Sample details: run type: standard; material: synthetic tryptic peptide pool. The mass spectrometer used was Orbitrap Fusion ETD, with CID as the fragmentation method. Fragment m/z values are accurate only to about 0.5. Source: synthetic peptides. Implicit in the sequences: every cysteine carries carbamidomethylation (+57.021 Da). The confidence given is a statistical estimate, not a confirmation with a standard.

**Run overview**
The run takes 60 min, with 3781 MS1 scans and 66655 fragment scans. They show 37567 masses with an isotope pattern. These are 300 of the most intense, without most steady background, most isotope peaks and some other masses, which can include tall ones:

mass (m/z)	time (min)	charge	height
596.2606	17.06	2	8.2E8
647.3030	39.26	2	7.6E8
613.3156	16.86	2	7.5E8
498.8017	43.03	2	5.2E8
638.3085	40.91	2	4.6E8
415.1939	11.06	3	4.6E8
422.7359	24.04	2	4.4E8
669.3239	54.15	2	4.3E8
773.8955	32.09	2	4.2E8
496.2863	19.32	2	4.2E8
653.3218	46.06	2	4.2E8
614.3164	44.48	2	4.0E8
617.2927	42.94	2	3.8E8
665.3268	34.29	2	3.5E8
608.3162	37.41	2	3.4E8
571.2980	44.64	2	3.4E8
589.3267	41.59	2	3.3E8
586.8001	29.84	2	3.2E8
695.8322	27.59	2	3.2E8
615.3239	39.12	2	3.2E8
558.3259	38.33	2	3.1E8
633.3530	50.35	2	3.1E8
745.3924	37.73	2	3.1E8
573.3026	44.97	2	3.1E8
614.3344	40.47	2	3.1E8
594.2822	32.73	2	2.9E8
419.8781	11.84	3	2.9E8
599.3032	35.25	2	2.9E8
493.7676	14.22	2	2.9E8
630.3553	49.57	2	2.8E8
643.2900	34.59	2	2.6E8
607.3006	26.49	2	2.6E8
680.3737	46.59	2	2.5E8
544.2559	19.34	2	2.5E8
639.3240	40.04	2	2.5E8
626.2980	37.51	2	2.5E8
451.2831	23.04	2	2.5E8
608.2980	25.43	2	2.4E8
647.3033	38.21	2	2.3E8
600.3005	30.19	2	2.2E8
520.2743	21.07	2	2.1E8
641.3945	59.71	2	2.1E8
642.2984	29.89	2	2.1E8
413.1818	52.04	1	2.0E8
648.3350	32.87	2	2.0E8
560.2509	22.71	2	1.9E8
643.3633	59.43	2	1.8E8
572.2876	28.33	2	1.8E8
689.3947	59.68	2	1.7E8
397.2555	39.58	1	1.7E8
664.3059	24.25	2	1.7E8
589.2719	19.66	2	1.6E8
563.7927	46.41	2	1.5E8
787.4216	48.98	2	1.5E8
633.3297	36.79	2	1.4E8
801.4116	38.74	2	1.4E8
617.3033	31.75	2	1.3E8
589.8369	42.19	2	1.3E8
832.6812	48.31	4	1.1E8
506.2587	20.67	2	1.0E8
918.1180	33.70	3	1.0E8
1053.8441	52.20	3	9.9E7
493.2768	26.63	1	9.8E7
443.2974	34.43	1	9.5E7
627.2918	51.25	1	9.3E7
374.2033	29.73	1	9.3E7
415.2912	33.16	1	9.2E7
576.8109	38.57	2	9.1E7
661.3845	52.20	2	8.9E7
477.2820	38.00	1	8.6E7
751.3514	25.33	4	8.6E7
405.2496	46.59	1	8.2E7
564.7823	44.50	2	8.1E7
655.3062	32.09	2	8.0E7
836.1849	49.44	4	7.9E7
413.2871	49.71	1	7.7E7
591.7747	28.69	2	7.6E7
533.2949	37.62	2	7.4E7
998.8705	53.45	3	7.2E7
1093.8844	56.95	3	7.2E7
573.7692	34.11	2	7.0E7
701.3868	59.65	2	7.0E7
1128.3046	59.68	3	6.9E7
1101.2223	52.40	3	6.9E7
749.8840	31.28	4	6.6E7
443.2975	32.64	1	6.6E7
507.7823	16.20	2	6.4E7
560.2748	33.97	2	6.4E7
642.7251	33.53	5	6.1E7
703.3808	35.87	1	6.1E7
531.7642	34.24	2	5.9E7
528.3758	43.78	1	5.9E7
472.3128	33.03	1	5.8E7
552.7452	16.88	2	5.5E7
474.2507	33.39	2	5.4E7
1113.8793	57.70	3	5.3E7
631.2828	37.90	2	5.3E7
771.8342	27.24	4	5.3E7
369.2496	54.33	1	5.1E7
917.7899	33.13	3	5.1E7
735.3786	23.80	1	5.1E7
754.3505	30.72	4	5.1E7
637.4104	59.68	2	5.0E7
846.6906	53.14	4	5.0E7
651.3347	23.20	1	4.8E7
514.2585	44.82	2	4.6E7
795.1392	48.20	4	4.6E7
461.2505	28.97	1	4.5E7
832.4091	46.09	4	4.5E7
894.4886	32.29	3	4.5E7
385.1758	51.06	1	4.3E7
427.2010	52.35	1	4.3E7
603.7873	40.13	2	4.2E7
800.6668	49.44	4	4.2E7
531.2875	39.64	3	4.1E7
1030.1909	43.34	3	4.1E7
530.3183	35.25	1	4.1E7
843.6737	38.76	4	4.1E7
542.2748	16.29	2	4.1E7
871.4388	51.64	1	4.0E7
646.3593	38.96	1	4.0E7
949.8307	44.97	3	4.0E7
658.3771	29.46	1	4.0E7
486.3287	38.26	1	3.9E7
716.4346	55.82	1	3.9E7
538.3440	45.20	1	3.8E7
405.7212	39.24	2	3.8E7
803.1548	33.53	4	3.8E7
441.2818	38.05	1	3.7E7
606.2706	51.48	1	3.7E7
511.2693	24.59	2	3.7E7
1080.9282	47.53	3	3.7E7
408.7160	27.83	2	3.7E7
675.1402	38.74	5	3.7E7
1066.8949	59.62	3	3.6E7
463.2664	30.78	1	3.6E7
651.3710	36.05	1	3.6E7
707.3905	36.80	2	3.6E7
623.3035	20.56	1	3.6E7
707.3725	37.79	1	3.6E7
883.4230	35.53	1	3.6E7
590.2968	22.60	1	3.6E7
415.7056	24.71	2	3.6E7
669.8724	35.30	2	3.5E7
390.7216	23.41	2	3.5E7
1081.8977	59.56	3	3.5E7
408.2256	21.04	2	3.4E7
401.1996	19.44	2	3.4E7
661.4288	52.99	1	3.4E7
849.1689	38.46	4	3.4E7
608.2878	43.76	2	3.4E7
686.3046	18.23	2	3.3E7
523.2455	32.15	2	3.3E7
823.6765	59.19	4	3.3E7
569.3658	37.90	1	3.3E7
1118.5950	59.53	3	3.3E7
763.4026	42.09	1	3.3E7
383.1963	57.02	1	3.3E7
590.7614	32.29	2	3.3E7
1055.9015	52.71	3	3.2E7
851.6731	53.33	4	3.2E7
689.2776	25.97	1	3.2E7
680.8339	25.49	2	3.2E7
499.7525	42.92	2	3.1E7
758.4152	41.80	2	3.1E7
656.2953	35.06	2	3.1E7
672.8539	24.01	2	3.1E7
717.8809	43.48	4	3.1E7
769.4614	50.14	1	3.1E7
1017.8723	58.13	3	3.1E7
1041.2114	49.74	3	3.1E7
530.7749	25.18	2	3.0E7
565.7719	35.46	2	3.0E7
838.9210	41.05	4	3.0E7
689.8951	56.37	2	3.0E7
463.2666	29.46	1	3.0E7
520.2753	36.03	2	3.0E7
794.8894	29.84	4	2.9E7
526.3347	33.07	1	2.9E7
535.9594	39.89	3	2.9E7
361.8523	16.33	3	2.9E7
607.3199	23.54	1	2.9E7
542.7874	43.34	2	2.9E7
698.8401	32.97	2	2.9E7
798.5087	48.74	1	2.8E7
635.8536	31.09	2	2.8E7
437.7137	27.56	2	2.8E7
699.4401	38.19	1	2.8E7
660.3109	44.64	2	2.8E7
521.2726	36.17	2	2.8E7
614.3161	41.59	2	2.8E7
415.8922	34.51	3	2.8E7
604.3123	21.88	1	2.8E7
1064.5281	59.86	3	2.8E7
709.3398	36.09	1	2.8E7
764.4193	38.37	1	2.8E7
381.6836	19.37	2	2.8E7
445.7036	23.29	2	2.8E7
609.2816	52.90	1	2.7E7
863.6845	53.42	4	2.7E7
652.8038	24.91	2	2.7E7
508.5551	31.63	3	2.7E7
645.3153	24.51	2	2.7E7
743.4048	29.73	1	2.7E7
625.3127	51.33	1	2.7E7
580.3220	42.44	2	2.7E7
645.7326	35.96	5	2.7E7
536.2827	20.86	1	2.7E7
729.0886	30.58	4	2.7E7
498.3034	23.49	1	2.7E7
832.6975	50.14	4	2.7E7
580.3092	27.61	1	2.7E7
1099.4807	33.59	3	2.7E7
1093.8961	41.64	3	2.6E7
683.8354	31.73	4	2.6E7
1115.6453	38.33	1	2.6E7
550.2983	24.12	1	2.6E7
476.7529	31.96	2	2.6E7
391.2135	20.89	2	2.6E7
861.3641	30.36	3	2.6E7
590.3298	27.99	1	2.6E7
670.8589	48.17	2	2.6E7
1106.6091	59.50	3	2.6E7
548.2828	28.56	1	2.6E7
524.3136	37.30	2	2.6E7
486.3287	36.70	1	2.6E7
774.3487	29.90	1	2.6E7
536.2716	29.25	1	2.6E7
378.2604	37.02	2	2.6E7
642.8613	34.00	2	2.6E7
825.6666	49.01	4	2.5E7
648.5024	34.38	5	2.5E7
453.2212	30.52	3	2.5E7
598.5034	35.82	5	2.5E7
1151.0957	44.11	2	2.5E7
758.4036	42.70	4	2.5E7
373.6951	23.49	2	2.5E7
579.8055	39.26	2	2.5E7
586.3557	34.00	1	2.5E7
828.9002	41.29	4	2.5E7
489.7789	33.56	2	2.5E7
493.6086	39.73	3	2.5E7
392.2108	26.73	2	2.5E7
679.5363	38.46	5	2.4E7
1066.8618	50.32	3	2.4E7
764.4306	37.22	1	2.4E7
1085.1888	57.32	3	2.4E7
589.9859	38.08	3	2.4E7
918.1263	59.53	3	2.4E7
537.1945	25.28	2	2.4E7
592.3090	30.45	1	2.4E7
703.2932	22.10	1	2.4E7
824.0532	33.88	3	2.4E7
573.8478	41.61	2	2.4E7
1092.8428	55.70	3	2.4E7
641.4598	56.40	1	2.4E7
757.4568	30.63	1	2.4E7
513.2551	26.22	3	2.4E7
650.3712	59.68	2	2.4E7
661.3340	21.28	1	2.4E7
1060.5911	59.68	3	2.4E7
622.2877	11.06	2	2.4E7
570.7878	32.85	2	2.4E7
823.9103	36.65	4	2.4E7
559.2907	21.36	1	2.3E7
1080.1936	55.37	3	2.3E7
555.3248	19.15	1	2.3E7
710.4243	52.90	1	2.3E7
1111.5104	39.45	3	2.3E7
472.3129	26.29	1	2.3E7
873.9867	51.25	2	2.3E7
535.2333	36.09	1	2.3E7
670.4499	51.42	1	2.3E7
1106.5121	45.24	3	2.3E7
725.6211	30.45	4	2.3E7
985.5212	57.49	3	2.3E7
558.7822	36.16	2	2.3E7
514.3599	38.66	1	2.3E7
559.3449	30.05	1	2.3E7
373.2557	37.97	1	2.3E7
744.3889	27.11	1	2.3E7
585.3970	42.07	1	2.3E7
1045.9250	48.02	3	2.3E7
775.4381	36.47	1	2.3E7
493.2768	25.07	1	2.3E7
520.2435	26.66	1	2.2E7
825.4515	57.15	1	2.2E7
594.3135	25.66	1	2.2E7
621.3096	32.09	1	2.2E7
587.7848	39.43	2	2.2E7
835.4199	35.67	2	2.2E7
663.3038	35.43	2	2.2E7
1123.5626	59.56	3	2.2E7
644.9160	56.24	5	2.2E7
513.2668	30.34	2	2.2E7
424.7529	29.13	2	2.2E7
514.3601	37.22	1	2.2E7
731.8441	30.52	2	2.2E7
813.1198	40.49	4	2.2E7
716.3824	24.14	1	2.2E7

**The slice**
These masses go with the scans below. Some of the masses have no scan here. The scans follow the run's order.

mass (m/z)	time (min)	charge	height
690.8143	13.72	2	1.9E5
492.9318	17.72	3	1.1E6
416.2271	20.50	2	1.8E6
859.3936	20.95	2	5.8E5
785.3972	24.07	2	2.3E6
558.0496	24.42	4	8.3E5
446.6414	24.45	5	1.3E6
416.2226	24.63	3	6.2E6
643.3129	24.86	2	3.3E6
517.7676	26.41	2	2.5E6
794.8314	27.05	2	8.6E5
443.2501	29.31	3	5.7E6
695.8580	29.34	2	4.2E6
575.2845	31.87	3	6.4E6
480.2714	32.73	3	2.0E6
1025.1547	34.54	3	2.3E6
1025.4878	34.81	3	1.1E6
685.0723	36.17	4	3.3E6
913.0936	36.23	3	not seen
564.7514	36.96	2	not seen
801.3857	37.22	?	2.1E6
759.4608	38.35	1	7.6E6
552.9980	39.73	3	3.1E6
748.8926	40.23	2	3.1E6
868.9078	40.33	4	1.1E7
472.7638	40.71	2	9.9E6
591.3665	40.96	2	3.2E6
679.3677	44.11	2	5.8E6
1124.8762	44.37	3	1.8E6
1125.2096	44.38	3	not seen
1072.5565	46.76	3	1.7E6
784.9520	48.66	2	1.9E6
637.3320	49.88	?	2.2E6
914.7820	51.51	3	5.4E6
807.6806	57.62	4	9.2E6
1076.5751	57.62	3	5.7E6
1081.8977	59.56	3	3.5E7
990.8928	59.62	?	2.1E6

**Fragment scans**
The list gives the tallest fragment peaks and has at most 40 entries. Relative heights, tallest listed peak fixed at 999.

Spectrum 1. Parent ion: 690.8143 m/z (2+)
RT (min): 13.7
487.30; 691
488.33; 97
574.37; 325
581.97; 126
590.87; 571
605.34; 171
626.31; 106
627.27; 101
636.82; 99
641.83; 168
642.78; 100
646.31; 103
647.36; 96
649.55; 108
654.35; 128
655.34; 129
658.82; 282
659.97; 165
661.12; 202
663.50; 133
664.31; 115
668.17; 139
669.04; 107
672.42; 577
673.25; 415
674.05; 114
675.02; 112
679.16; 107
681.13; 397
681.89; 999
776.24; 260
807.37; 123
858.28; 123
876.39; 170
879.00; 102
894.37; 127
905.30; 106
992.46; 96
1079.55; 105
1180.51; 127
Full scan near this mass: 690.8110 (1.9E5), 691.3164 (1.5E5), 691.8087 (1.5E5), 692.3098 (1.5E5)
Best candidate: SITSSEDSSPSQR
Match confidence: 99%
Close rivals: none
Assigned peaks: 487.30 (y4), 488.33 (y4 isotope), 574.37 (y5), 590.87 (y11 2+), 605.34 (b6), 681.89 (precursor-H2O 2+), 776.24 (y7), 807.37 (b8), 876.39 (b9-H2O), 894.37 (b9), 905.30 (y8), 992.46 (y9), 1079.55 (y10), 1180.51 (y11)

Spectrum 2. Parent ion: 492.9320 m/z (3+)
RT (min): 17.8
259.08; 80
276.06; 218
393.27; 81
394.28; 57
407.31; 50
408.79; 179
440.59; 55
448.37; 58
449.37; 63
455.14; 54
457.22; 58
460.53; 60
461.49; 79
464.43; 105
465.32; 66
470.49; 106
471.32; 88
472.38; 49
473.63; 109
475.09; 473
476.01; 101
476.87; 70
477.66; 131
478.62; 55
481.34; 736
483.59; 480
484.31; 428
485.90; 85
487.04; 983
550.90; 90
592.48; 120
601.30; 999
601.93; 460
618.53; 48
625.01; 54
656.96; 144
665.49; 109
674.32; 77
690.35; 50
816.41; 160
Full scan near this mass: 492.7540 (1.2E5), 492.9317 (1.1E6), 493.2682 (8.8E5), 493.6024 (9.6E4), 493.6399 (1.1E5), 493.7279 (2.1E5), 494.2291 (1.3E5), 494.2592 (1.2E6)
Best candidate: FQTQGKIGNQVEK
Match confidence: 99%
Close rivals: none
Assigned peaks: 259.08 (b2-NH3 or y2-NH3), 276.06 (y2 or b2), 393.27 (b7-H2O 2+), 449.37 (y8-H2O 2+), 550.90 (y10 2+), 592.48 (b11-H2O 2+ or y11-H2O 2+), 601.30 (y11 2+ or b11 2+), 665.49 (y12 2+), 674.32 (y6), 690.35 (b6)

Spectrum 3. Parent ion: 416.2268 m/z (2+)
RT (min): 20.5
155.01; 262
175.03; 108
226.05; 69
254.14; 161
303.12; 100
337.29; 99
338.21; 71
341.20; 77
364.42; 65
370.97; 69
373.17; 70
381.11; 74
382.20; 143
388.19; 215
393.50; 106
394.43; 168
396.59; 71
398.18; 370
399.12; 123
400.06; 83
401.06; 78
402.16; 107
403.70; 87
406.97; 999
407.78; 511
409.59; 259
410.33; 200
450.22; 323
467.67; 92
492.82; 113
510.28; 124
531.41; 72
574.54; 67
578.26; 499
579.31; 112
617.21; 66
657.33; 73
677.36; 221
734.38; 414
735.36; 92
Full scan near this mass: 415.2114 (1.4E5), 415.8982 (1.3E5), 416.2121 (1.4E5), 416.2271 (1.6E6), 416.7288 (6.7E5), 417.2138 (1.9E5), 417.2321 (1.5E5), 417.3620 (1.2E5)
Best candidate: PGVQFQR
Match confidence: 99%
Close rivals: none
Assigned peaks: 155.01 (b2), 175.03 (y1), 226.05 (a3), 254.14 (b3), 303.12 (y2), 382.20 (b4), 406.97 (precursor-H2O 2+), 450.22 (y3), 578.26 (y4), 579.31 (y4 isotope), 657.33 (b6), 677.36 (y5), 734.38 (y6), 735.36 (y6 isotope)

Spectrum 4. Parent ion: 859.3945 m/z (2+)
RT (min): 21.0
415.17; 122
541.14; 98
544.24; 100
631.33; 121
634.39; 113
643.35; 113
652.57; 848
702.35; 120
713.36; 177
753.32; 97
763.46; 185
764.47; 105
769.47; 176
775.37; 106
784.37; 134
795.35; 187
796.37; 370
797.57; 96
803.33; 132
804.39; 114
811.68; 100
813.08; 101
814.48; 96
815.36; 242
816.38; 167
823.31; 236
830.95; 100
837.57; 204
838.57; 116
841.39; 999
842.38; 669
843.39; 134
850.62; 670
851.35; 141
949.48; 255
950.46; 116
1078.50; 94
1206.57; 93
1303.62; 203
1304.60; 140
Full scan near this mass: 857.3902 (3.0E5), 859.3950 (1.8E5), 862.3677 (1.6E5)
Best candidate: LEGDPGAEGEEGTTTVR
Match confidence: 90%
Close rivals: none
Assigned peaks: 415.17 (b4), 634.39 (y6), 652.57 (y13 2+), 763.46 (y7), 764.47 (y7 isotope), 769.47 (b8), 850.62 (precursor-H2O 2+), 949.48 (y9), 950.46 (y9 isotope), 1078.50 (y10), 1206.57 (y12), 1303.62 (y13), 1304.60 (y13 isotope)

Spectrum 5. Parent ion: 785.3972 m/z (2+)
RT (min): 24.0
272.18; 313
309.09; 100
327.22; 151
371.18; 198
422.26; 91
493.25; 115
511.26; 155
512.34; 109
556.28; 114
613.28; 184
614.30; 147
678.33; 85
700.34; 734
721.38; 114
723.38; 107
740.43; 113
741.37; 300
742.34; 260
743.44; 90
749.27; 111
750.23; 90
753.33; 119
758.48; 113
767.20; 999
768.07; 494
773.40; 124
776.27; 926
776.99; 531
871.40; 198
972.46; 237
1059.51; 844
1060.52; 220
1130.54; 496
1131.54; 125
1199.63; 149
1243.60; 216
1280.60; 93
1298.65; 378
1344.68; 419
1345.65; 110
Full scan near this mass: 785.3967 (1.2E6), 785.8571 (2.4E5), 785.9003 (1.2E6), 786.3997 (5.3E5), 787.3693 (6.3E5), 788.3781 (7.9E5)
Best candidate: PQTLASTEQNEVPR
Match confidence: 99%
Close rivals: none
Assigned peaks: 272.18 (y2), 309.09 (b3-H2O), 327.22 (b3), 371.18 (y3), 422.26 (b4-H2O), 493.25 (b5-H2O), 511.26 (b5), 613.28 (y11-H2O 2+), 614.30 (y5), 742.34 (y6), 743.44 (y6 isotope), 776.27 (precursor-H2O 2+), 871.40 (y7), 972.46 (y8), 1059.51 (y9), 1060.52 (y9 isotope), 1130.54 (y10), 1131.54 (y10 isotope), 1199.63 (b11), 1243.60 (y11), 1280.60 (b12-H2O), 1298.65 (b12), 1344.68 (y12), 1345.65 (y12 isotope)

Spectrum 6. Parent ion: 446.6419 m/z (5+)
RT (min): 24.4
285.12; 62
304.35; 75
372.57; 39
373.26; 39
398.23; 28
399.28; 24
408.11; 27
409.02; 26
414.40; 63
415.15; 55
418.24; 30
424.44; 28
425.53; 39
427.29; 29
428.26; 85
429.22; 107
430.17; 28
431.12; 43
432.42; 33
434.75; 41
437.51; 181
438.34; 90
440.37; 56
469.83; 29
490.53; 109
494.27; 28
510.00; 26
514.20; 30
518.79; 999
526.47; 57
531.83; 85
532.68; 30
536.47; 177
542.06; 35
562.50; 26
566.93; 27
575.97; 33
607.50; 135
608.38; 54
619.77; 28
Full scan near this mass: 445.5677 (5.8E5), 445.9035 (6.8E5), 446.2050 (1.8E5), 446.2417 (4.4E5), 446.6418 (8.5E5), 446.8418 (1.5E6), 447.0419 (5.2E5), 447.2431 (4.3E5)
Best candidate: SALHEVYAHAVLGHHPHVVR
Match confidence: 99%
Close rivals: none
Assigned peaks: 373.26 (y3), 607.50 (y5), 608.38 (y5 isotope)

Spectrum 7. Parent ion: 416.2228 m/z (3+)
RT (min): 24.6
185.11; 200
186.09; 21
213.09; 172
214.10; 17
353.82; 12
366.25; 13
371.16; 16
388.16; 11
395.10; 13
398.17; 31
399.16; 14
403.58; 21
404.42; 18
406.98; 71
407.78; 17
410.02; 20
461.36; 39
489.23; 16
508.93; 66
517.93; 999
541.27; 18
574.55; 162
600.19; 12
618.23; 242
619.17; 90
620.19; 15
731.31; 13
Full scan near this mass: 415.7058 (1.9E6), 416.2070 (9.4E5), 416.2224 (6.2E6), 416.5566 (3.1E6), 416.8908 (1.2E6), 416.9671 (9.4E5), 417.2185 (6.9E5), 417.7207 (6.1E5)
Best candidate: VLLDHGAGINTH
Match confidence: 99%
Close rivals: none
Assigned peaks: 185.11 (a2), 213.09 (b2), 403.58 (y8 2+), 461.36 (y9 2+), 508.93 (y10-H2O 2+), 517.93 (y10 2+), 574.55 (y11 2+)

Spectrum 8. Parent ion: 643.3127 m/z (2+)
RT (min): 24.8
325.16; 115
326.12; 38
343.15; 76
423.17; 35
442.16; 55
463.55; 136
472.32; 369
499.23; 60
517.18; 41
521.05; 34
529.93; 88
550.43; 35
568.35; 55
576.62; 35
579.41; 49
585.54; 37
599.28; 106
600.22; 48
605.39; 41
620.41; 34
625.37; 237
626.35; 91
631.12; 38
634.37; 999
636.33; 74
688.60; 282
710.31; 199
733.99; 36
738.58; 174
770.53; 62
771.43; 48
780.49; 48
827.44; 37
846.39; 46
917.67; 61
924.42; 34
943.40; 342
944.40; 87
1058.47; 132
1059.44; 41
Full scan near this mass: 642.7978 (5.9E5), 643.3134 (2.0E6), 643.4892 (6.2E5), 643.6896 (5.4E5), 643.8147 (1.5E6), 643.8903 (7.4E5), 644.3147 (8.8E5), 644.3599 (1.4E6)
Best candidate: QVDPPLHGPPND
Match confidence: 99%
Close rivals: none
Assigned peaks: 325.16 (b3-H2O), 343.15 (b3), 423.17 (b4-NH3), 442.16 (y4), 472.32 (y9 2+), 499.23 (y5), 529.93 (y10 2+), 579.41 (y11 2+), 634.37 (precursor-H2O 2+), 636.33 (y6), 827.44 (b8-NH3), 846.39 (y8), 924.42 (b9-NH3), 943.40 (y9), 944.40 (y9 isotope), 1058.47 (y10), 1059.44 (y10 isotope)

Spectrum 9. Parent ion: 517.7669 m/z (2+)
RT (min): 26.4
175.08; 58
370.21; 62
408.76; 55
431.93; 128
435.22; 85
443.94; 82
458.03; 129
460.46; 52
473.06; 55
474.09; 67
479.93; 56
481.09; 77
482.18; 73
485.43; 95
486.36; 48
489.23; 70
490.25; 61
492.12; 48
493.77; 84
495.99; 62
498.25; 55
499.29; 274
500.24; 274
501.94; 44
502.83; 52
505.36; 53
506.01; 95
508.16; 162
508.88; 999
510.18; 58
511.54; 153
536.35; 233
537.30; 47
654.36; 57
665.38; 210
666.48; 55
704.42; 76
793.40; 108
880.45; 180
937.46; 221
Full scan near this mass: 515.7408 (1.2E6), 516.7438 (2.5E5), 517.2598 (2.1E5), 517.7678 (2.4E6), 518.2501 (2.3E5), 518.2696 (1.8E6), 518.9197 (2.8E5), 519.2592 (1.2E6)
Best candidate: PGSQETFLR
Match confidence: 99%
Close rivals: none
Assigned peaks: 175.08 (y1), 370.21 (b4), 431.93 (y7-H2O 2+), 435.22 (y3), 499.29 (b5), 508.88 (precursor-H2O 2+), 536.35 (y4), 537.30 (y4 isotope), 665.38 (y5), 666.48 (y5 isotope), 793.40 (y6), 880.45 (y7), 937.46 (y8)

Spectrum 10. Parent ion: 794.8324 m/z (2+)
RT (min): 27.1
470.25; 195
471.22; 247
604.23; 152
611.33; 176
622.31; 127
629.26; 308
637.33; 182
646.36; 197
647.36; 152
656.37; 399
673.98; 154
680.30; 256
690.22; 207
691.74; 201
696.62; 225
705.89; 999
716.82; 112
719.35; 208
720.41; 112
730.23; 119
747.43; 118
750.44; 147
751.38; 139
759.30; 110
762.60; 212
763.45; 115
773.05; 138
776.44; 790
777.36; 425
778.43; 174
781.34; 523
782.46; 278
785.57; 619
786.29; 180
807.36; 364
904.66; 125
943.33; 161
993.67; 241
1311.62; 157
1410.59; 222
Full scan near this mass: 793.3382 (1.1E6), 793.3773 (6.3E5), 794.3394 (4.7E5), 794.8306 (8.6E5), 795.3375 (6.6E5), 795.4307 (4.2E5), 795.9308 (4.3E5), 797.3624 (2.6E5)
Best candidate: RFGADVTCGEM(ox)AVC
Match confidence: 90%
Close rivals: none
Assigned peaks: 629.26 (b6-NH3), 646.36 (b6), 656.37 (b12 2+), 705.89 (b13 2+), 719.35 (a7), 730.23 (b7-NH3), 747.43 (b7), 785.57 (precursor-H2O 2+), 943.33 (y8), 1311.62 (b12), 1410.59 (b13)

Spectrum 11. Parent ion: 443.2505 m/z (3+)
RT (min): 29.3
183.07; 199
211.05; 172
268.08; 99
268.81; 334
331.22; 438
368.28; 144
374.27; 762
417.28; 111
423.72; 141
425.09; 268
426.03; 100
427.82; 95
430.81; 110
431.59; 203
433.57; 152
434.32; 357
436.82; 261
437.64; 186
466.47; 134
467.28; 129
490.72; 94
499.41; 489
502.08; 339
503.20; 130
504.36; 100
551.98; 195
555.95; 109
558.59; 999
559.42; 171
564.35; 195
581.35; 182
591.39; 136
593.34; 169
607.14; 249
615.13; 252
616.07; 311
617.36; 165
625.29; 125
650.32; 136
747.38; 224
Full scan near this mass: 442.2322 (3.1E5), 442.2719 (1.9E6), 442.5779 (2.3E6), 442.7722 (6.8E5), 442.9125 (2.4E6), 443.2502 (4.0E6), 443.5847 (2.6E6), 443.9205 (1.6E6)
Best candidate: PQKLNPGFDLAK
Match confidence: 99%
Close rivals: none
Assigned peaks: 331.22 (y3), 368.28 (b7 2+ or y10 3+), 374.27 (y7 2+), 431.59 (y8 2+), 499.41 (b9 2+), 551.98 (y10 2+), 555.95 (b10 2+), 564.35 (b5-NH3), 581.35 (b5), 591.39 (b11 2+), 593.34 (y5), 616.07 (y11 2+), 650.32 (y6), 747.38 (y7)

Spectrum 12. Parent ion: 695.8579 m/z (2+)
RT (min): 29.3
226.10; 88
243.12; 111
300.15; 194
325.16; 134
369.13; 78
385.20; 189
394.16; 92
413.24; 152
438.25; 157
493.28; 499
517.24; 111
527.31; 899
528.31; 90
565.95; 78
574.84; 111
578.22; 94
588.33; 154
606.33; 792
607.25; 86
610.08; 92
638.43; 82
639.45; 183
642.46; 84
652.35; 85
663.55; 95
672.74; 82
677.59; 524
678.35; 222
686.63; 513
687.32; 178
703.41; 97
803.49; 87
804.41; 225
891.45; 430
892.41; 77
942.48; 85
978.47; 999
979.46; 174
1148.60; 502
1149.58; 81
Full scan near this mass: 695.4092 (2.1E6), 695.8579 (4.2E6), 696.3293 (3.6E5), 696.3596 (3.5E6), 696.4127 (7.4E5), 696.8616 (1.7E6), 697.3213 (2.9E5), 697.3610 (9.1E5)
Best candidate: IEGLSSTDAEQLK
Match confidence: 99%
Close rivals: none
Assigned peaks: 226.10 (b2-NH3), 243.12 (b2), 300.15 (b3), 385.20 (a4), 413.24 (b4), 517.24 (y4), 565.95 (y11-H2O 2+), 574.84 (y11 2+), 588.33 (y5), 639.45 (y12 2+), 686.63 (precursor-H2O 2+), 703.41 (y6), 803.49 (b8), 804.41 (y7), 891.45 (y8), 892.41 (y8 isotope), 978.47 (y9), 979.46 (y9 isotope), 1148.60 (y11), 1149.58 (y11 isotope)

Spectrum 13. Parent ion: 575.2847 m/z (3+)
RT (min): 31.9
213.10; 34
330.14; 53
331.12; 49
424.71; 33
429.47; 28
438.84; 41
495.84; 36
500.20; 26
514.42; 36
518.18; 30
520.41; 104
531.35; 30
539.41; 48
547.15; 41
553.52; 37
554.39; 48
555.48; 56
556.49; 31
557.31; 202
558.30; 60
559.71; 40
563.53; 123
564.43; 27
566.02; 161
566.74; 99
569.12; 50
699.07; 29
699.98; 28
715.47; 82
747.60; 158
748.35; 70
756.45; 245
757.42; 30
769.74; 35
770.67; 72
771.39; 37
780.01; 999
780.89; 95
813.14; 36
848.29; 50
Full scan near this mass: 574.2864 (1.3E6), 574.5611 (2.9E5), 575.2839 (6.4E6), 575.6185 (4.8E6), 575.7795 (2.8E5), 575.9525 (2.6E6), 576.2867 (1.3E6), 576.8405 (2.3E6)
Compared with scan 7, this peptide measures about 477.19 Da heavier. The peaks in common include scan 7's b2. Shifted by that mass, divided by the ion's charge: scan 7's y10 2+ to 756.45 (y14 2+ here), y11 2+ to 813.14 (y15 2+ here).
Best candidate: VLLDHGAGINTHSNEF
Match confidence: 90%
Close rivals: none
Assigned peaks: 213.10 (b2), 438.84 (b9 2+), 495.84 (b10 2+), 520.41 (b15 3+), 715.47 (b14 2+), 747.60 (y14-H2O 2+), 756.45 (y14 2+), 780.01 (b15 2+), 813.14 (y15 2+), 848.29 (y7)

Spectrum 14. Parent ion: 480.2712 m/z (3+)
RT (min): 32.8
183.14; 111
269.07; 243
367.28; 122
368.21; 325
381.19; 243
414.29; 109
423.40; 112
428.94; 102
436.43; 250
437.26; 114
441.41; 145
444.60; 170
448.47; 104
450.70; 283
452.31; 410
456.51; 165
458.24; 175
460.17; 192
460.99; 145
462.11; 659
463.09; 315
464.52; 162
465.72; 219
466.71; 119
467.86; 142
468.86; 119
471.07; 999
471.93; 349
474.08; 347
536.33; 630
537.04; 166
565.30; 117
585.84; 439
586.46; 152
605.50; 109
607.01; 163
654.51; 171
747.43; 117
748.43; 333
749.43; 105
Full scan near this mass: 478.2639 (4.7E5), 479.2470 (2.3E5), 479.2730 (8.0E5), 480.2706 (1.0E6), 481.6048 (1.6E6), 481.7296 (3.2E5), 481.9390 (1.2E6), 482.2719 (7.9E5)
Best candidate: MHVPAPKLALPGHA
Match confidence: 99%
Close rivals: none
Assigned peaks: 269.07 (b2), 368.21 (b3), 381.19 (y4), 428.94 (b8-H2O 2+), 452.31 (y9 2+), 464.52 (b9-H2O 2+), 536.33 (b5 or y11 2+), 565.30 (y6), 585.84 (y12 2+), 607.01 (b12 2+), 654.51 (y13 2+)

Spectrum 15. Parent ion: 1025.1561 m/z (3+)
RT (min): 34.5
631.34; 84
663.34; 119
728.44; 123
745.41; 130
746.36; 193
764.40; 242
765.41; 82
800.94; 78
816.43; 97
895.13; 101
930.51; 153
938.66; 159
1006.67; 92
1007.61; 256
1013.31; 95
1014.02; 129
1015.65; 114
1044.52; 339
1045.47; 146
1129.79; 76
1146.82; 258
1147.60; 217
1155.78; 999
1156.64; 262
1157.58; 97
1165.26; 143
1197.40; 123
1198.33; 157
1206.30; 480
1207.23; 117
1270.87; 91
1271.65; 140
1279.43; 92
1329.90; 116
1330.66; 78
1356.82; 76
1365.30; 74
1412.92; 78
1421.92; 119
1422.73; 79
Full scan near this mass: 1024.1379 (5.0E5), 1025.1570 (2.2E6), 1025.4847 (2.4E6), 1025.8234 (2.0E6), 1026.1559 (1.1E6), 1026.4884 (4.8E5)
Best candidate: LVDSTFTPSSYSSTGSNANINNANNTALGR
Match confidence: 99%
Close rivals: none
Assigned peaks: 631.34 (y6), 663.34 (b6), 745.41 (y7), 746.36 (b7-H2O), 764.40 (b7), 765.41 (b7 isotope), 816.43 (y8), 895.13 (y18 2+), 930.51 (y9), 938.66 (y19 2+), 1006.67 (b20-H2O 2+), 1015.65 (b20 2+), 1044.52 (y10), 1045.47 (y10 isotope), 1129.79 (b22 2+), 1155.78 (y23 2+), 1157.58 (y11), 1165.26 (b23 2+), 1206.30 (y24 2+), 1271.65 (y12), 1279.43 (b25 2+ or y25 2+), 1329.90 (b26 2+ or y26 2+), 1412.92 (b28-H2O 2+), 1421.92 (b28 2+)

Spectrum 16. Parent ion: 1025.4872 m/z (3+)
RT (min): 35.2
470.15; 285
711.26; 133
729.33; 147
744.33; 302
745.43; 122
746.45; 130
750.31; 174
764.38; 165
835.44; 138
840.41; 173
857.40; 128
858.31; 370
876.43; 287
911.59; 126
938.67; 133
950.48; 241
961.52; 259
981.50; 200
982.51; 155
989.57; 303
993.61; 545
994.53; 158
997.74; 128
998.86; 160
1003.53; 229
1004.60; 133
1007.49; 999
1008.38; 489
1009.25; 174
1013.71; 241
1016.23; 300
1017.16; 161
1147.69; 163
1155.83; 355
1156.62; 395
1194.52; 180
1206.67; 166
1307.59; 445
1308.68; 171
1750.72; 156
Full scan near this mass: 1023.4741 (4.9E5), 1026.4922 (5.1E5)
Best candidate: LVDSTFTPSSYSSTGSNANINNANNTALGR at M+1
Match confidence: 20%
Close rivals: LVDSTFTPSSYSSTGSNAN(deam)INNANNTALGR, probability 15%; LVDSTFTPSSYSSTGSN(deam)ANINNANNTALGR, probability 10%; LVDSTFTPSSYSSTGSNANIN(deam)NANNTALGR, probability 5%
Assigned peaks (top candidate): 746.45 (b7-H2O), 764.38 (b7), 857.40 (b17-H2O 2+), 938.67 (y19 2+), 1155.83 (y23 2+)

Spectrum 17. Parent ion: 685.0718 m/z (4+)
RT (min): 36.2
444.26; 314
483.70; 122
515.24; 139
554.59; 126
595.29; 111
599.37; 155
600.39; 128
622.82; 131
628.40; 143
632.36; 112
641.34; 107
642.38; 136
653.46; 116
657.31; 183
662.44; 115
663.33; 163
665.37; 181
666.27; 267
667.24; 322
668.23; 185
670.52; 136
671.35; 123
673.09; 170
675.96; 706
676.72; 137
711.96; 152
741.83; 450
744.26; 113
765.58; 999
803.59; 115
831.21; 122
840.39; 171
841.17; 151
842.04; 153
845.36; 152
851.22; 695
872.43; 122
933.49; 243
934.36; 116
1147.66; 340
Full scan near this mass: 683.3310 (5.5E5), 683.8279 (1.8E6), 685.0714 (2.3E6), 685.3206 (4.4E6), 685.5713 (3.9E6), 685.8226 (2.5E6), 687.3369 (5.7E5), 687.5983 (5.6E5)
Best candidate: HSQHSFLEPEASESIWKTGAAPCPA
Match confidence: 90%
Close rivals: none
Assigned peaks: 444.26 (y4), 483.70 (b8 2+), 515.24 (y5), 622.82 (b16 3+), 632.36 (b11 2+), 675.96 (b12 2+), 741.83 (b20 3+), 744.26 (y8), 765.58 (b21 3+), 840.39 (b15 2+), 851.22 (b23 3+), 872.43 (y9), 933.49 (b16 2+), 1147.66 (b21 2+)

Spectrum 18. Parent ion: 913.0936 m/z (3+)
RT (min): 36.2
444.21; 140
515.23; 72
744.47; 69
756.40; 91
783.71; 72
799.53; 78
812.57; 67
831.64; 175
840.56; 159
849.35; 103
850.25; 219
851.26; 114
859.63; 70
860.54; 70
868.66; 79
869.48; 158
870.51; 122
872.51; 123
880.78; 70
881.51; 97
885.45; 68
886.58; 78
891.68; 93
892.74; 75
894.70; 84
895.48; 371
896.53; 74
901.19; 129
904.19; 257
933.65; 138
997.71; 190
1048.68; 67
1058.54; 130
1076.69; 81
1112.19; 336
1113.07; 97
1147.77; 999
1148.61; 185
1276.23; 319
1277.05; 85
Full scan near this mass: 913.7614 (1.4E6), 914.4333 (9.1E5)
The same neutral mass as scan 17, at another charge and at about the same time. Shared peaks include that scan's b15 2+, b16 2+, b21 2+, y4, y5, y8 and y9.
Best candidate: HSQHSFLEPEASESIWKTGAAPCPA
Match confidence: 90%
Close rivals: none
Assigned peaks: 444.21 (y4), 515.23 (y5), 744.47 (y8), 783.71 (b14 2+), 831.64 (b15-H2O 2+), 840.56 (b15 2+), 872.51 (y9), 886.58 (y17 2+), 933.65 (b16 2+), 997.71 (b17 2+), 1058.54 (y10), 1076.69 (b19 2+), 1112.19 (b20 2+), 1147.77 (b21 2+), 1276.23 (b23 2+)

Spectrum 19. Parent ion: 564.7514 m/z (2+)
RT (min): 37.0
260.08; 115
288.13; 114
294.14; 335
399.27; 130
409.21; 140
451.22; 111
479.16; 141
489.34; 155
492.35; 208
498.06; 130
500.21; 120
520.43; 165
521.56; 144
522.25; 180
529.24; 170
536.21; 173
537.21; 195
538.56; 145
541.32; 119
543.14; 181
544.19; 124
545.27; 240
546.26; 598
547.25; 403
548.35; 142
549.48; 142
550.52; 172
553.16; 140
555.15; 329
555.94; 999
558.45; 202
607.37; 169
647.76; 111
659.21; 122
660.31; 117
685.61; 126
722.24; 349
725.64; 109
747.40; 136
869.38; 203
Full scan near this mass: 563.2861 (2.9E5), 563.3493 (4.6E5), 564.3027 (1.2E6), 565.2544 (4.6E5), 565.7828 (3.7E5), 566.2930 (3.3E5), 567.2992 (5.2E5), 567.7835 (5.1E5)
Best candidate: SGDFDDGFLR
Match confidence: 99%
Close rivals: none
Assigned peaks: 260.08 (b3), 288.13 (y2), 492.35 (y4), 522.25 (b5), 555.94 (precursor-H2O 2+), 607.37 (y5), 722.24 (y6), 869.38 (y7)

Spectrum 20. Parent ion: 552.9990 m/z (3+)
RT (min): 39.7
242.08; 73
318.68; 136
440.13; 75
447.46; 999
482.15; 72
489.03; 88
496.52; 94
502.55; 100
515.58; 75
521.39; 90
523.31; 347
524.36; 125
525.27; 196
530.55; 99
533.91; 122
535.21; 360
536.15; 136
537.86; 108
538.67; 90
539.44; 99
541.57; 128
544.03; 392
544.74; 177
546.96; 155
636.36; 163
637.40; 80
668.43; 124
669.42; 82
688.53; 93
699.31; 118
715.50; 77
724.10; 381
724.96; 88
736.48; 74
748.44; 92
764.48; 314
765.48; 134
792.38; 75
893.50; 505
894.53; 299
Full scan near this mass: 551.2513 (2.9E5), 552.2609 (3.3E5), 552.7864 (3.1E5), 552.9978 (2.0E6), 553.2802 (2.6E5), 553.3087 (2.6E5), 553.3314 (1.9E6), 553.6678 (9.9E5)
Best candidate: PLALQLQPQASLHLK
Match confidence: 99%
Close rivals: none
Assigned peaks: 242.08 (y2-H2O), 447.46 (y8 2+), 523.31 (b5), 524.36 (b5 isotope), 546.96 (precursor-H2O 3+), 636.36 (b6), 637.40 (b6 isotope), 668.43 (y6), 688.53 (y12 2+), 699.31 (b13 2+), 724.10 (y13 2+), 736.48 (a7), 764.48 (b7), 765.48 (b7 isotope), 893.50 (y8), 894.53 (y8 isotope)

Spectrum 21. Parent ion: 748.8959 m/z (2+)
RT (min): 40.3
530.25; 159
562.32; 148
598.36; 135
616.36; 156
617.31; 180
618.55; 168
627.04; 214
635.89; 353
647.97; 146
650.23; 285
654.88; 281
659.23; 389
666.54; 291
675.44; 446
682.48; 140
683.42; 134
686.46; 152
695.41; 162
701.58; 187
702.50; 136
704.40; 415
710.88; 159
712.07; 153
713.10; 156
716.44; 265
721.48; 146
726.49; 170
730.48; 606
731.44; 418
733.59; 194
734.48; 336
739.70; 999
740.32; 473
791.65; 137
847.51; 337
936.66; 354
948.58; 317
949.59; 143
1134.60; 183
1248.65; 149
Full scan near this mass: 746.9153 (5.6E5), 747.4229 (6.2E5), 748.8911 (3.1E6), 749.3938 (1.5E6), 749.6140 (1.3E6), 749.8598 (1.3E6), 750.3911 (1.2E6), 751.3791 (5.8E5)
Best candidate: LLPHSSVLTWNTE
Match confidence: 90%
Close rivals: none
Assigned peaks: 530.25 (b5-H2O), 617.31 (b6-H2O), 635.89 (y11 2+), 650.23 (y5), 675.44 (b12 2+), 716.44 (b7-H2O), 734.48 (b7), 739.70 (precursor-H2O 2+), 847.51 (b8), 948.58 (b9), 1134.60 (b10), 1248.65 (b11)

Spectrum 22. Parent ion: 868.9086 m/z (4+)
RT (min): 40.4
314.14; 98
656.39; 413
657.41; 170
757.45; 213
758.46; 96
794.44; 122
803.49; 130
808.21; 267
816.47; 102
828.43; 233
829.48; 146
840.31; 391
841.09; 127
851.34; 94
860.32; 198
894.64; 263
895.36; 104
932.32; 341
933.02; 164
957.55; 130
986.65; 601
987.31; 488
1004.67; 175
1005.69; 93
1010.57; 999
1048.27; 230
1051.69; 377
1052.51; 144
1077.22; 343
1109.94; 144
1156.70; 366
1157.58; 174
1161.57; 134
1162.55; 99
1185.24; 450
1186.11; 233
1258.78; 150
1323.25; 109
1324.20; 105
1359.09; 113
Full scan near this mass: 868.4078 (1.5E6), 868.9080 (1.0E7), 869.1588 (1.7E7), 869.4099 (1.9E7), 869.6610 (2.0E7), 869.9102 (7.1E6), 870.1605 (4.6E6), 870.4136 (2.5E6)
Best candidate: DESLAYIYHCQNHYFCPIGFEATPVKANK
Match confidence: 99%
Close rivals: none
Assigned peaks: 314.14 (y3-H2O or b3-H2O), 656.39 (y6), 657.41 (y6 isotope), 757.45 (y7), 758.46 (y7 isotope), 794.44 (y20 3+), 816.47 (b13 2+), 828.43 (y8), 829.48 (y8 isotope), 840.31 (y15 2+ or y21 3+), 894.64 (y22 3+), 932.32 (y23 3+), 957.55 (y9), 986.65 (y24 3+), 1010.57 (y25 3+), 1048.27 (y26 3+ or b26 3+), 1051.69 (b16 2+), 1077.22 (y27 3+), 1156.70 (b18 2+), 1161.57 (y11), 1162.55 (y11 isotope), 1185.24 (b19 2+), 1258.78 (b20 2+), 1323.25 (b21 2+)

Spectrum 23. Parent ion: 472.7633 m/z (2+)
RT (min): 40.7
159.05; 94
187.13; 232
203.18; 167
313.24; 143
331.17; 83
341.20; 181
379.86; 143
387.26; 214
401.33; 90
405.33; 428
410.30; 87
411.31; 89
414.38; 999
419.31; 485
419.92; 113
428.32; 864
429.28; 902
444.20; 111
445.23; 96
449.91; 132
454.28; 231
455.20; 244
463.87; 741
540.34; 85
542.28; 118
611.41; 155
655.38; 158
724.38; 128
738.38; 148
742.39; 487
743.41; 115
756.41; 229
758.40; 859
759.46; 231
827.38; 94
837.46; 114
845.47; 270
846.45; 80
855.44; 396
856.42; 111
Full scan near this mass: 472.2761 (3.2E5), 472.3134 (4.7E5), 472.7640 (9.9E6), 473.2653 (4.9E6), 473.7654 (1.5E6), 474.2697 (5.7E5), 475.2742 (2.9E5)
Best candidate: VSFAHLSLA
Match confidence: 99%
Close rivals: none
Assigned peaks: 159.05 (a2), 187.13 (b2), 203.18 (y2), 379.86 (y7 2+), 387.26 (b4-H2O), 405.33 (b4), 428.32 (b8 2+), 463.87 (precursor-H2O 2+), 540.34 (y5), 542.28 (b5), 611.41 (y6), 655.38 (b6), 724.38 (b7-H2O), 742.39 (b7), 743.41 (b7 isotope), 758.40 (y7), 759.46 (y7 isotope), 837.46 (b8-H2O), 845.47 (y8), 846.45 (y8 isotope), 855.44 (b8), 856.42 (b8 isotope)

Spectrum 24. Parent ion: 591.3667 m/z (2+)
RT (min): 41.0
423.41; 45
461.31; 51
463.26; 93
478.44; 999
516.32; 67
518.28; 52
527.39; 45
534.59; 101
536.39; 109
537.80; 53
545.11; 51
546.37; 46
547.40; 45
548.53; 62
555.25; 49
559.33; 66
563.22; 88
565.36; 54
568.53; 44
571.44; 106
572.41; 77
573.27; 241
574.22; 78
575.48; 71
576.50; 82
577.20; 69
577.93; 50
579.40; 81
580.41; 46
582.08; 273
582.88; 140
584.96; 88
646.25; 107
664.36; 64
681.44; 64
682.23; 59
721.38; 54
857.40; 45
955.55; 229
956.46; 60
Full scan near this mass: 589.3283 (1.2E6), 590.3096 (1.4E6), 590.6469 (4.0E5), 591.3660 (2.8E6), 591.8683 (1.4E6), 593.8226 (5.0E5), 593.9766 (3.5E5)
Best candidate: LLPVLGAGSLNK
Match confidence: 99%
Close rivals: none
Assigned peaks: 423.41 (b4), 461.31 (y4), 478.44 (y10 2+), 536.39 (b5), 565.36 (a6), 575.48 (b6-H2O), 582.08 (precursor-H2O 2+), 646.25 (y7), 664.36 (b7), 721.38 (b8), 955.55 (y10), 956.46 (y10 isotope)

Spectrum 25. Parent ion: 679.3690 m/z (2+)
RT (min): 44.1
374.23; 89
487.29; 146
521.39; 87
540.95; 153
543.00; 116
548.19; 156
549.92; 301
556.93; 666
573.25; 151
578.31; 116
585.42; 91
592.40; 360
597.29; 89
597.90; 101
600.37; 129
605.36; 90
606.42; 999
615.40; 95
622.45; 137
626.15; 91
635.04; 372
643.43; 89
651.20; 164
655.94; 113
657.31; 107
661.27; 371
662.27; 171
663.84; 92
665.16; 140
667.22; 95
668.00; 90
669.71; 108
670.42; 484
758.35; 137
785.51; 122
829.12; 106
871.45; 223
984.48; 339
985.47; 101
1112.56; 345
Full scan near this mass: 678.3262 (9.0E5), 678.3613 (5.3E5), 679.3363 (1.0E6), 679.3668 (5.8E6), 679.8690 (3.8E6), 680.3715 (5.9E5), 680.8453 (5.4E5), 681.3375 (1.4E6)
Best candidate: ADRMVGQILGAVGA
Match confidence: 99%
Close rivals: none
Assigned peaks: 374.23 (y5), 487.29 (y6), 521.39 (b10 2+), 556.93 (b11 2+), 573.25 (b5), 600.37 (y7), 606.42 (b12 2+), 635.04 (b13 2+ or y13-H2O 2+), 670.42 (precursor-H2O 2+), 758.35 (b7), 785.51 (y9), 871.45 (b8), 984.48 (b9), 985.47 (b9 isotope), 1112.56 (b11)

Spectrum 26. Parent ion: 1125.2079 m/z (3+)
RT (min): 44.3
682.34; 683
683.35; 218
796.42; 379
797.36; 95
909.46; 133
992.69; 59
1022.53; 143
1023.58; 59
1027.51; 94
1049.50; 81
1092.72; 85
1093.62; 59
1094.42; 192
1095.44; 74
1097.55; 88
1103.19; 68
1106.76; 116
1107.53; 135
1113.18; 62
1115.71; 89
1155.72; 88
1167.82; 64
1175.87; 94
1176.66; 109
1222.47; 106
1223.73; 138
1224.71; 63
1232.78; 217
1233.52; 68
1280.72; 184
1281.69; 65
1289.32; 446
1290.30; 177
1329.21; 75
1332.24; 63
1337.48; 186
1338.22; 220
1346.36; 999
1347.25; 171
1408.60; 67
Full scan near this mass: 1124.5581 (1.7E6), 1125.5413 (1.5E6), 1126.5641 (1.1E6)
Best candidate: VNLGYLQDEM(ox)NDHQNTLSYVLINPPPDTR at M+1
Match confidence: 50%
Close rivals: none
Assigned peaks: 682.34 (y6), 683.35 (y6 isotope), 796.42 (y7), 797.36 (y7 isotope), 909.46 (y8), 1022.53 (y9), 1023.58 (y9 isotope), 1097.55 (y19 2+), 1175.87 (b20 2+), 1223.73 (b21-H2O 2+), 1232.78 (b21 2+), 1289.32 (b22 2+), 1346.36 (b23 2+), 1408.60 (b12)

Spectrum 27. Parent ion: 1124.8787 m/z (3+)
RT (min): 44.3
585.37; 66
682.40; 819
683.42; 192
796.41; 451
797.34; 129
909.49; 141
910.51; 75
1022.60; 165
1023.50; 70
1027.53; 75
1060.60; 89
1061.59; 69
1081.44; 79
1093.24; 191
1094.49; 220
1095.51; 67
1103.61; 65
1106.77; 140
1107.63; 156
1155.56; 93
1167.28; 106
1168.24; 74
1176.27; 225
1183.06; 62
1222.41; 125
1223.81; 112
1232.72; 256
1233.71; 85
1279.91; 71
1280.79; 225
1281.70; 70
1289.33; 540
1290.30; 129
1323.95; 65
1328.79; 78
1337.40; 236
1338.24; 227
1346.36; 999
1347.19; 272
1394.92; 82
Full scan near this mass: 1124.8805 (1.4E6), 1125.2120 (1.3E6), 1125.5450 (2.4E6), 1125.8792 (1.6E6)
Best candidate: VNLGYLQDEM(ox)NDHQNTLSYVLINPPPDTR
Match confidence: 60%
Close rivals: none
Assigned peaks: 585.37 (y5), 682.40 (y6), 683.42 (y6 isotope), 796.41 (y7), 797.34 (y7 isotope), 909.49 (y8), 910.51 (y8 isotope), 1022.60 (y9), 1023.50 (y9 isotope), 1103.61 (y10-H2O), 1167.28 (b20-H2O 2+), 1176.27 (b20 2+), 1223.81 (b21-H2O 2+), 1232.72 (b21 2+), 1289.33 (b22 2+), 1337.40 (b23-H2O 2+), 1346.36 (b23 2+), 1394.92 (b24 2+)

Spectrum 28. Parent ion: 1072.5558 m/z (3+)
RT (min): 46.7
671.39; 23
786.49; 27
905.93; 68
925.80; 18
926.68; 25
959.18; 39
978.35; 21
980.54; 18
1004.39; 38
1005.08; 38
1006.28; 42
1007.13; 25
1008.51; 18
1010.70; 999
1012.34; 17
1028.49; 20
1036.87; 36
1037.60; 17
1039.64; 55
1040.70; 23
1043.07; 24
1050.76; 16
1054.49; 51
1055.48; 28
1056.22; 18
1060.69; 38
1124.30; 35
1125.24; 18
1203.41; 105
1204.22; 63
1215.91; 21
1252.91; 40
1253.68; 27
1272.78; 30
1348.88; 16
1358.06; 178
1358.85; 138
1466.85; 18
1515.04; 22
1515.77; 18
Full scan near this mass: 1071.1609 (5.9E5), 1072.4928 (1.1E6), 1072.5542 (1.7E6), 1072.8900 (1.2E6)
Best candidate: VSPGCPIVGTHVCPVRVQQEIDDVIGQVR at M+1
Match confidence: 85%
Close rivals: none
Assigned peaks: 671.39 (y6), 786.49 (y7), 1006.28 (y17 2+), 1124.30 (y19 2+), 1203.41 (y21 2+), 1252.91 (y22 2+), 1272.78 (b23 2+), 1358.06 (y24 2+), 1515.04 (y27 2+)

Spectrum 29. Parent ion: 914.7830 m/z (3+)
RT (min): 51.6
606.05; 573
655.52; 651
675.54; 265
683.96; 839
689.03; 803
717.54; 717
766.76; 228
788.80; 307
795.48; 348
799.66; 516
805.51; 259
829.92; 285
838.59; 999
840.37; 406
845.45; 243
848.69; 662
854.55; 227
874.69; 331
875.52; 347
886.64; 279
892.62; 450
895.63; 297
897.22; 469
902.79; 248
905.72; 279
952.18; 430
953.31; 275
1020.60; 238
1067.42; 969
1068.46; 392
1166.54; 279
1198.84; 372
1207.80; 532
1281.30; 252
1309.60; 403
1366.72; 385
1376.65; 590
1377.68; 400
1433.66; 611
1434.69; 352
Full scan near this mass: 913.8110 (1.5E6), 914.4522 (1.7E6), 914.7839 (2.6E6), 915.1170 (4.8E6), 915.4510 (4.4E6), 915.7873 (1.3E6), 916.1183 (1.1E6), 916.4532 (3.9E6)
Best candidate: MGEHNLLNPGFVGPLVNIHTGDTFY
Match confidence: 90%
Close rivals: none
Assigned peaks: 606.05 (b11 2+), 655.52 (b12 2+), 683.96 (b13 2+), 689.03 (y12 2+), 717.54 (y13 2+), 766.76 (y14 2+), 788.80 (b15 2+), 795.48 (b7), 805.51 (b23 3+), 829.92 (b16-NH3 2+ or b16-H2O 2+), 838.59 (b16 2+), 840.37 (y7 or y15 2+), 854.55 (b24 3+), 886.64 (b17-H2O 2+), 895.63 (b17 2+), 952.18 (b18 2+), 1020.60 (b19 2+), 1067.42 (y9), 1068.46 (y9 isotope), 1166.54 (y10), 1207.80 (b23 2+), 1281.30 (b24 2+), 1309.60 (b12), 1366.72 (b13), 1376.65 (y12), 1377.68 (y12 isotope), 1433.66 (y13), 1434.69 (y13 isotope)

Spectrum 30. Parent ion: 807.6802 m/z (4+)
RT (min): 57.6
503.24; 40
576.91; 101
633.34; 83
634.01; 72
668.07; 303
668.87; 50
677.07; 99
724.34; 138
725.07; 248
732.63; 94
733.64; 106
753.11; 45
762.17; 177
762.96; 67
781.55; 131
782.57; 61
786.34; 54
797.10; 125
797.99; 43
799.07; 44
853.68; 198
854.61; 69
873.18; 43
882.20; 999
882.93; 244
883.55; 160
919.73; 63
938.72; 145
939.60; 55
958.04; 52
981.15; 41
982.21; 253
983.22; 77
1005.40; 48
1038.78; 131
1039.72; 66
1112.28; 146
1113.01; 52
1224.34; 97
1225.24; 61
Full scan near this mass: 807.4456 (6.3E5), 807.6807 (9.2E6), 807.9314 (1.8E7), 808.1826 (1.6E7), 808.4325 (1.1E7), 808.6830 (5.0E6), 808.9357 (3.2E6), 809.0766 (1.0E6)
Best candidate: HDAAQLQQLFLSLGLEENAHCAPVLLALR
Match confidence: 90%
Close rivals: none
Assigned peaks: 503.24 (b9 2+), 576.91 (b10 2+), 633.34 (b11 2+), 668.07 (y12 2+), 677.07 (b12 2+), 732.63 (y13 2+), 762.17 (b14 2+), 781.55 (y7), 782.57 (y7 isotope), 797.10 (y14 2+), 853.68 (y15 2+), 882.20 (y16 2+), 882.93 (b16 2+), 938.72 (y17 2+ or b17-H2O 2+), 982.21 (y18 2+), 1005.40 (b9), 1038.78 (y19 2+), 1112.28 (y20 2+), 1224.34 (b22 2+)

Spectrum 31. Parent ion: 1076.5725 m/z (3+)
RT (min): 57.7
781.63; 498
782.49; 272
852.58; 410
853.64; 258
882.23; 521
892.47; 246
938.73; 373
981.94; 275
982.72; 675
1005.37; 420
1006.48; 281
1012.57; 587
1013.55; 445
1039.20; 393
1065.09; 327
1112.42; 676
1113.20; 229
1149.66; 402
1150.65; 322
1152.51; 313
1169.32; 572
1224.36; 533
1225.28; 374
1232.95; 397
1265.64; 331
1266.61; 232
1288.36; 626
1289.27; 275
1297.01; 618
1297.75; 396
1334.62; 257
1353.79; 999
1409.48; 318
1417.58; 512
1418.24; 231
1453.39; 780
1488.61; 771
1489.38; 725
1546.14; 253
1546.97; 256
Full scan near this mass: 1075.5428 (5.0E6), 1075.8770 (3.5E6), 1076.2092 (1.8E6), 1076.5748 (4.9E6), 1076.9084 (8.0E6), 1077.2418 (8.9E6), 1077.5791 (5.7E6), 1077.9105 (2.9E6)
Same neutral mass as scan 30, at another charge and at about the same time. The peaks in common include scan 30's b9, b22 2+, y7, y16 2+, y18 2+ and y20 2+.
Best candidate: HDAAQLQQLFLSLGLEENAHCAPVLLALR
Match confidence: 99%
Close rivals: none
Assigned peaks: 781.63 (y7), 782.49 (y7 isotope), 852.58 (y8), 882.23 (y16 2+), 892.47 (b8), 938.73 (y17 2+), 981.94 (y18 2+), 1005.37 (b9), 1006.48 (b9 isotope), 1012.57 (y9), 1013.55 (y9 isotope), 1112.42 (y20 2+), 1149.66 (y10), 1150.65 (y10 isotope), 1152.51 (b10), 1224.36 (b22 2+), 1232.95 (y22 2+), 1265.64 (b11), 1266.61 (b11 isotope), 1297.01 (y23 2+), 1334.62 (y12 or b12-H2O), 1417.58 (y25 2+), 1488.61 (y27 2+), 1546.14 (y28 2+)

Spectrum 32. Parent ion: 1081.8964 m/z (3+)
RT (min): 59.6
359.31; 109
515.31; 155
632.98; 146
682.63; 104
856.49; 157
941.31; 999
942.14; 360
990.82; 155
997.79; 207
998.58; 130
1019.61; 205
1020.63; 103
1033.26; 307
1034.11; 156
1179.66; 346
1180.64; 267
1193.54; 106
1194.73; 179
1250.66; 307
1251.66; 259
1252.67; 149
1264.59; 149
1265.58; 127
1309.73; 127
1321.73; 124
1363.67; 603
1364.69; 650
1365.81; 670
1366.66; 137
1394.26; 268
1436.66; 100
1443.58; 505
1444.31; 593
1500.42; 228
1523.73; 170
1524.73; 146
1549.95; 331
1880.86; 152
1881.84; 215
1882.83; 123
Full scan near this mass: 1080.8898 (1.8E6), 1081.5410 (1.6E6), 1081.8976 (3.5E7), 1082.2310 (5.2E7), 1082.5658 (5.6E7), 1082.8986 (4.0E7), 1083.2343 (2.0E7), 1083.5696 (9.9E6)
Best candidate: VIEEHFGPNAVAVPFLSDAACYDLLGVLVK
Match confidence: 90%
Close rivals: none
Assigned peaks: 359.31 (y3), 515.31 (y5), 632.98 (b12 2+), 682.63 (b13 2+), 856.49 (y8), 941.31 (y17 2+), 990.82 (y18 2+), 997.79 (b19 2+), 1019.61 (y9), 1020.63 (y9 isotope), 1033.26 (b20 2+), 1179.66 (y10), 1180.64 (y10 isotope), 1193.54 (b11), 1194.73 (b22 2+), 1250.66 (y11), 1251.66 (y11 isotope), 1264.59 (b12), 1265.58 (b12 isotope), 1309.73 (y25-H2O 2+), 1321.73 (y12), 1363.67 (b13), 1436.66 (y13), 1443.58 (b27 2+), 1523.73 (y14), 1524.73 (y14 isotope), 1880.86 (y17), 1881.84 (y17 isotope)

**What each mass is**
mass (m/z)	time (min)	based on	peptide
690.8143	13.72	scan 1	SITSSEDSSPSQR
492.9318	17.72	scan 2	FQTQGKIGNQVEK
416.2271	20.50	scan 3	PGVQFQR
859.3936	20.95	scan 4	LEGDPGAEGEEGTTTVR
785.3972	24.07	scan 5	PQTLASTEQNEVPR
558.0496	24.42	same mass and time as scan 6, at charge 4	SALHEVYAHAVLGHHPHVVR
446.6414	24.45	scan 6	SALHEVYAHAVLGHHPHVVR
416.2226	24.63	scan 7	VLLDHGAGINTH
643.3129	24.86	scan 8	QVDPPLHGPPND
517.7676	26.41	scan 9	PGSQETFLR
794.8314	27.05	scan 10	RFGADVTCGEM(ox)AVC
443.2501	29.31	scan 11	PQKLNPGFDLAK
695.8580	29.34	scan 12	IEGLSSTDAEQLK
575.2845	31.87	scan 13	VLLDHGAGINTHSNEF
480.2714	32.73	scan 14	MHVPAPKLALPGHA
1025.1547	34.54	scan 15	LVDSTFTPSSYSSTGSNANINNANNTALGR
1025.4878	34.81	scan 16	LVDSTFTPSSYSSTGSNANINNANNTALGR at M+1 (only a guess)
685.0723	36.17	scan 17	HSQHSFLEPEASESIWKTGAAPCPA
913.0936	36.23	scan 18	HSQHSFLEPEASESIWKTGAAPCPA
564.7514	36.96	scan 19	SGDFDDGFLR
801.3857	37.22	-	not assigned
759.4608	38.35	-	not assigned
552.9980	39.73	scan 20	PLALQLQPQASLHLK
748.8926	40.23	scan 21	LLPHSSVLTWNTE
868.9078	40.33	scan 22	DESLAYIYHCQNHYFCPIGFEATPVKANK
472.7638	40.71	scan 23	VSFAHLSLA
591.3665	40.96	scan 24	LLPVLGAGSLNK
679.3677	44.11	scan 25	ADRMVGQILGAVGA
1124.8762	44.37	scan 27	VNLGYLQDEM(ox)NDHQNTLSYVLINPPPDTR (uncertain)
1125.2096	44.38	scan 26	VNLGYLQDEM(ox)NDHQNTLSYVLINPPPDTR at M+1 (only a guess)
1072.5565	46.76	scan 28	VSPGCPIVGTHVCPVRVQQEIDDVIGQVR at M+1
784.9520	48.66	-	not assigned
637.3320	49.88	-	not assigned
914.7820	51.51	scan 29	MGEHNLLNPGFVGPLVNIHTGDTFY
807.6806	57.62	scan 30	HDAAQLQQLFLSLGLEENAHCAPVLLALR
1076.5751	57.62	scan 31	HDAAQLQQLFLSLGLEENAHCAPVLLALR
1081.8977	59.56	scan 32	VIEEHFGPNAVAVPFLSDAACYDLLGVLVK
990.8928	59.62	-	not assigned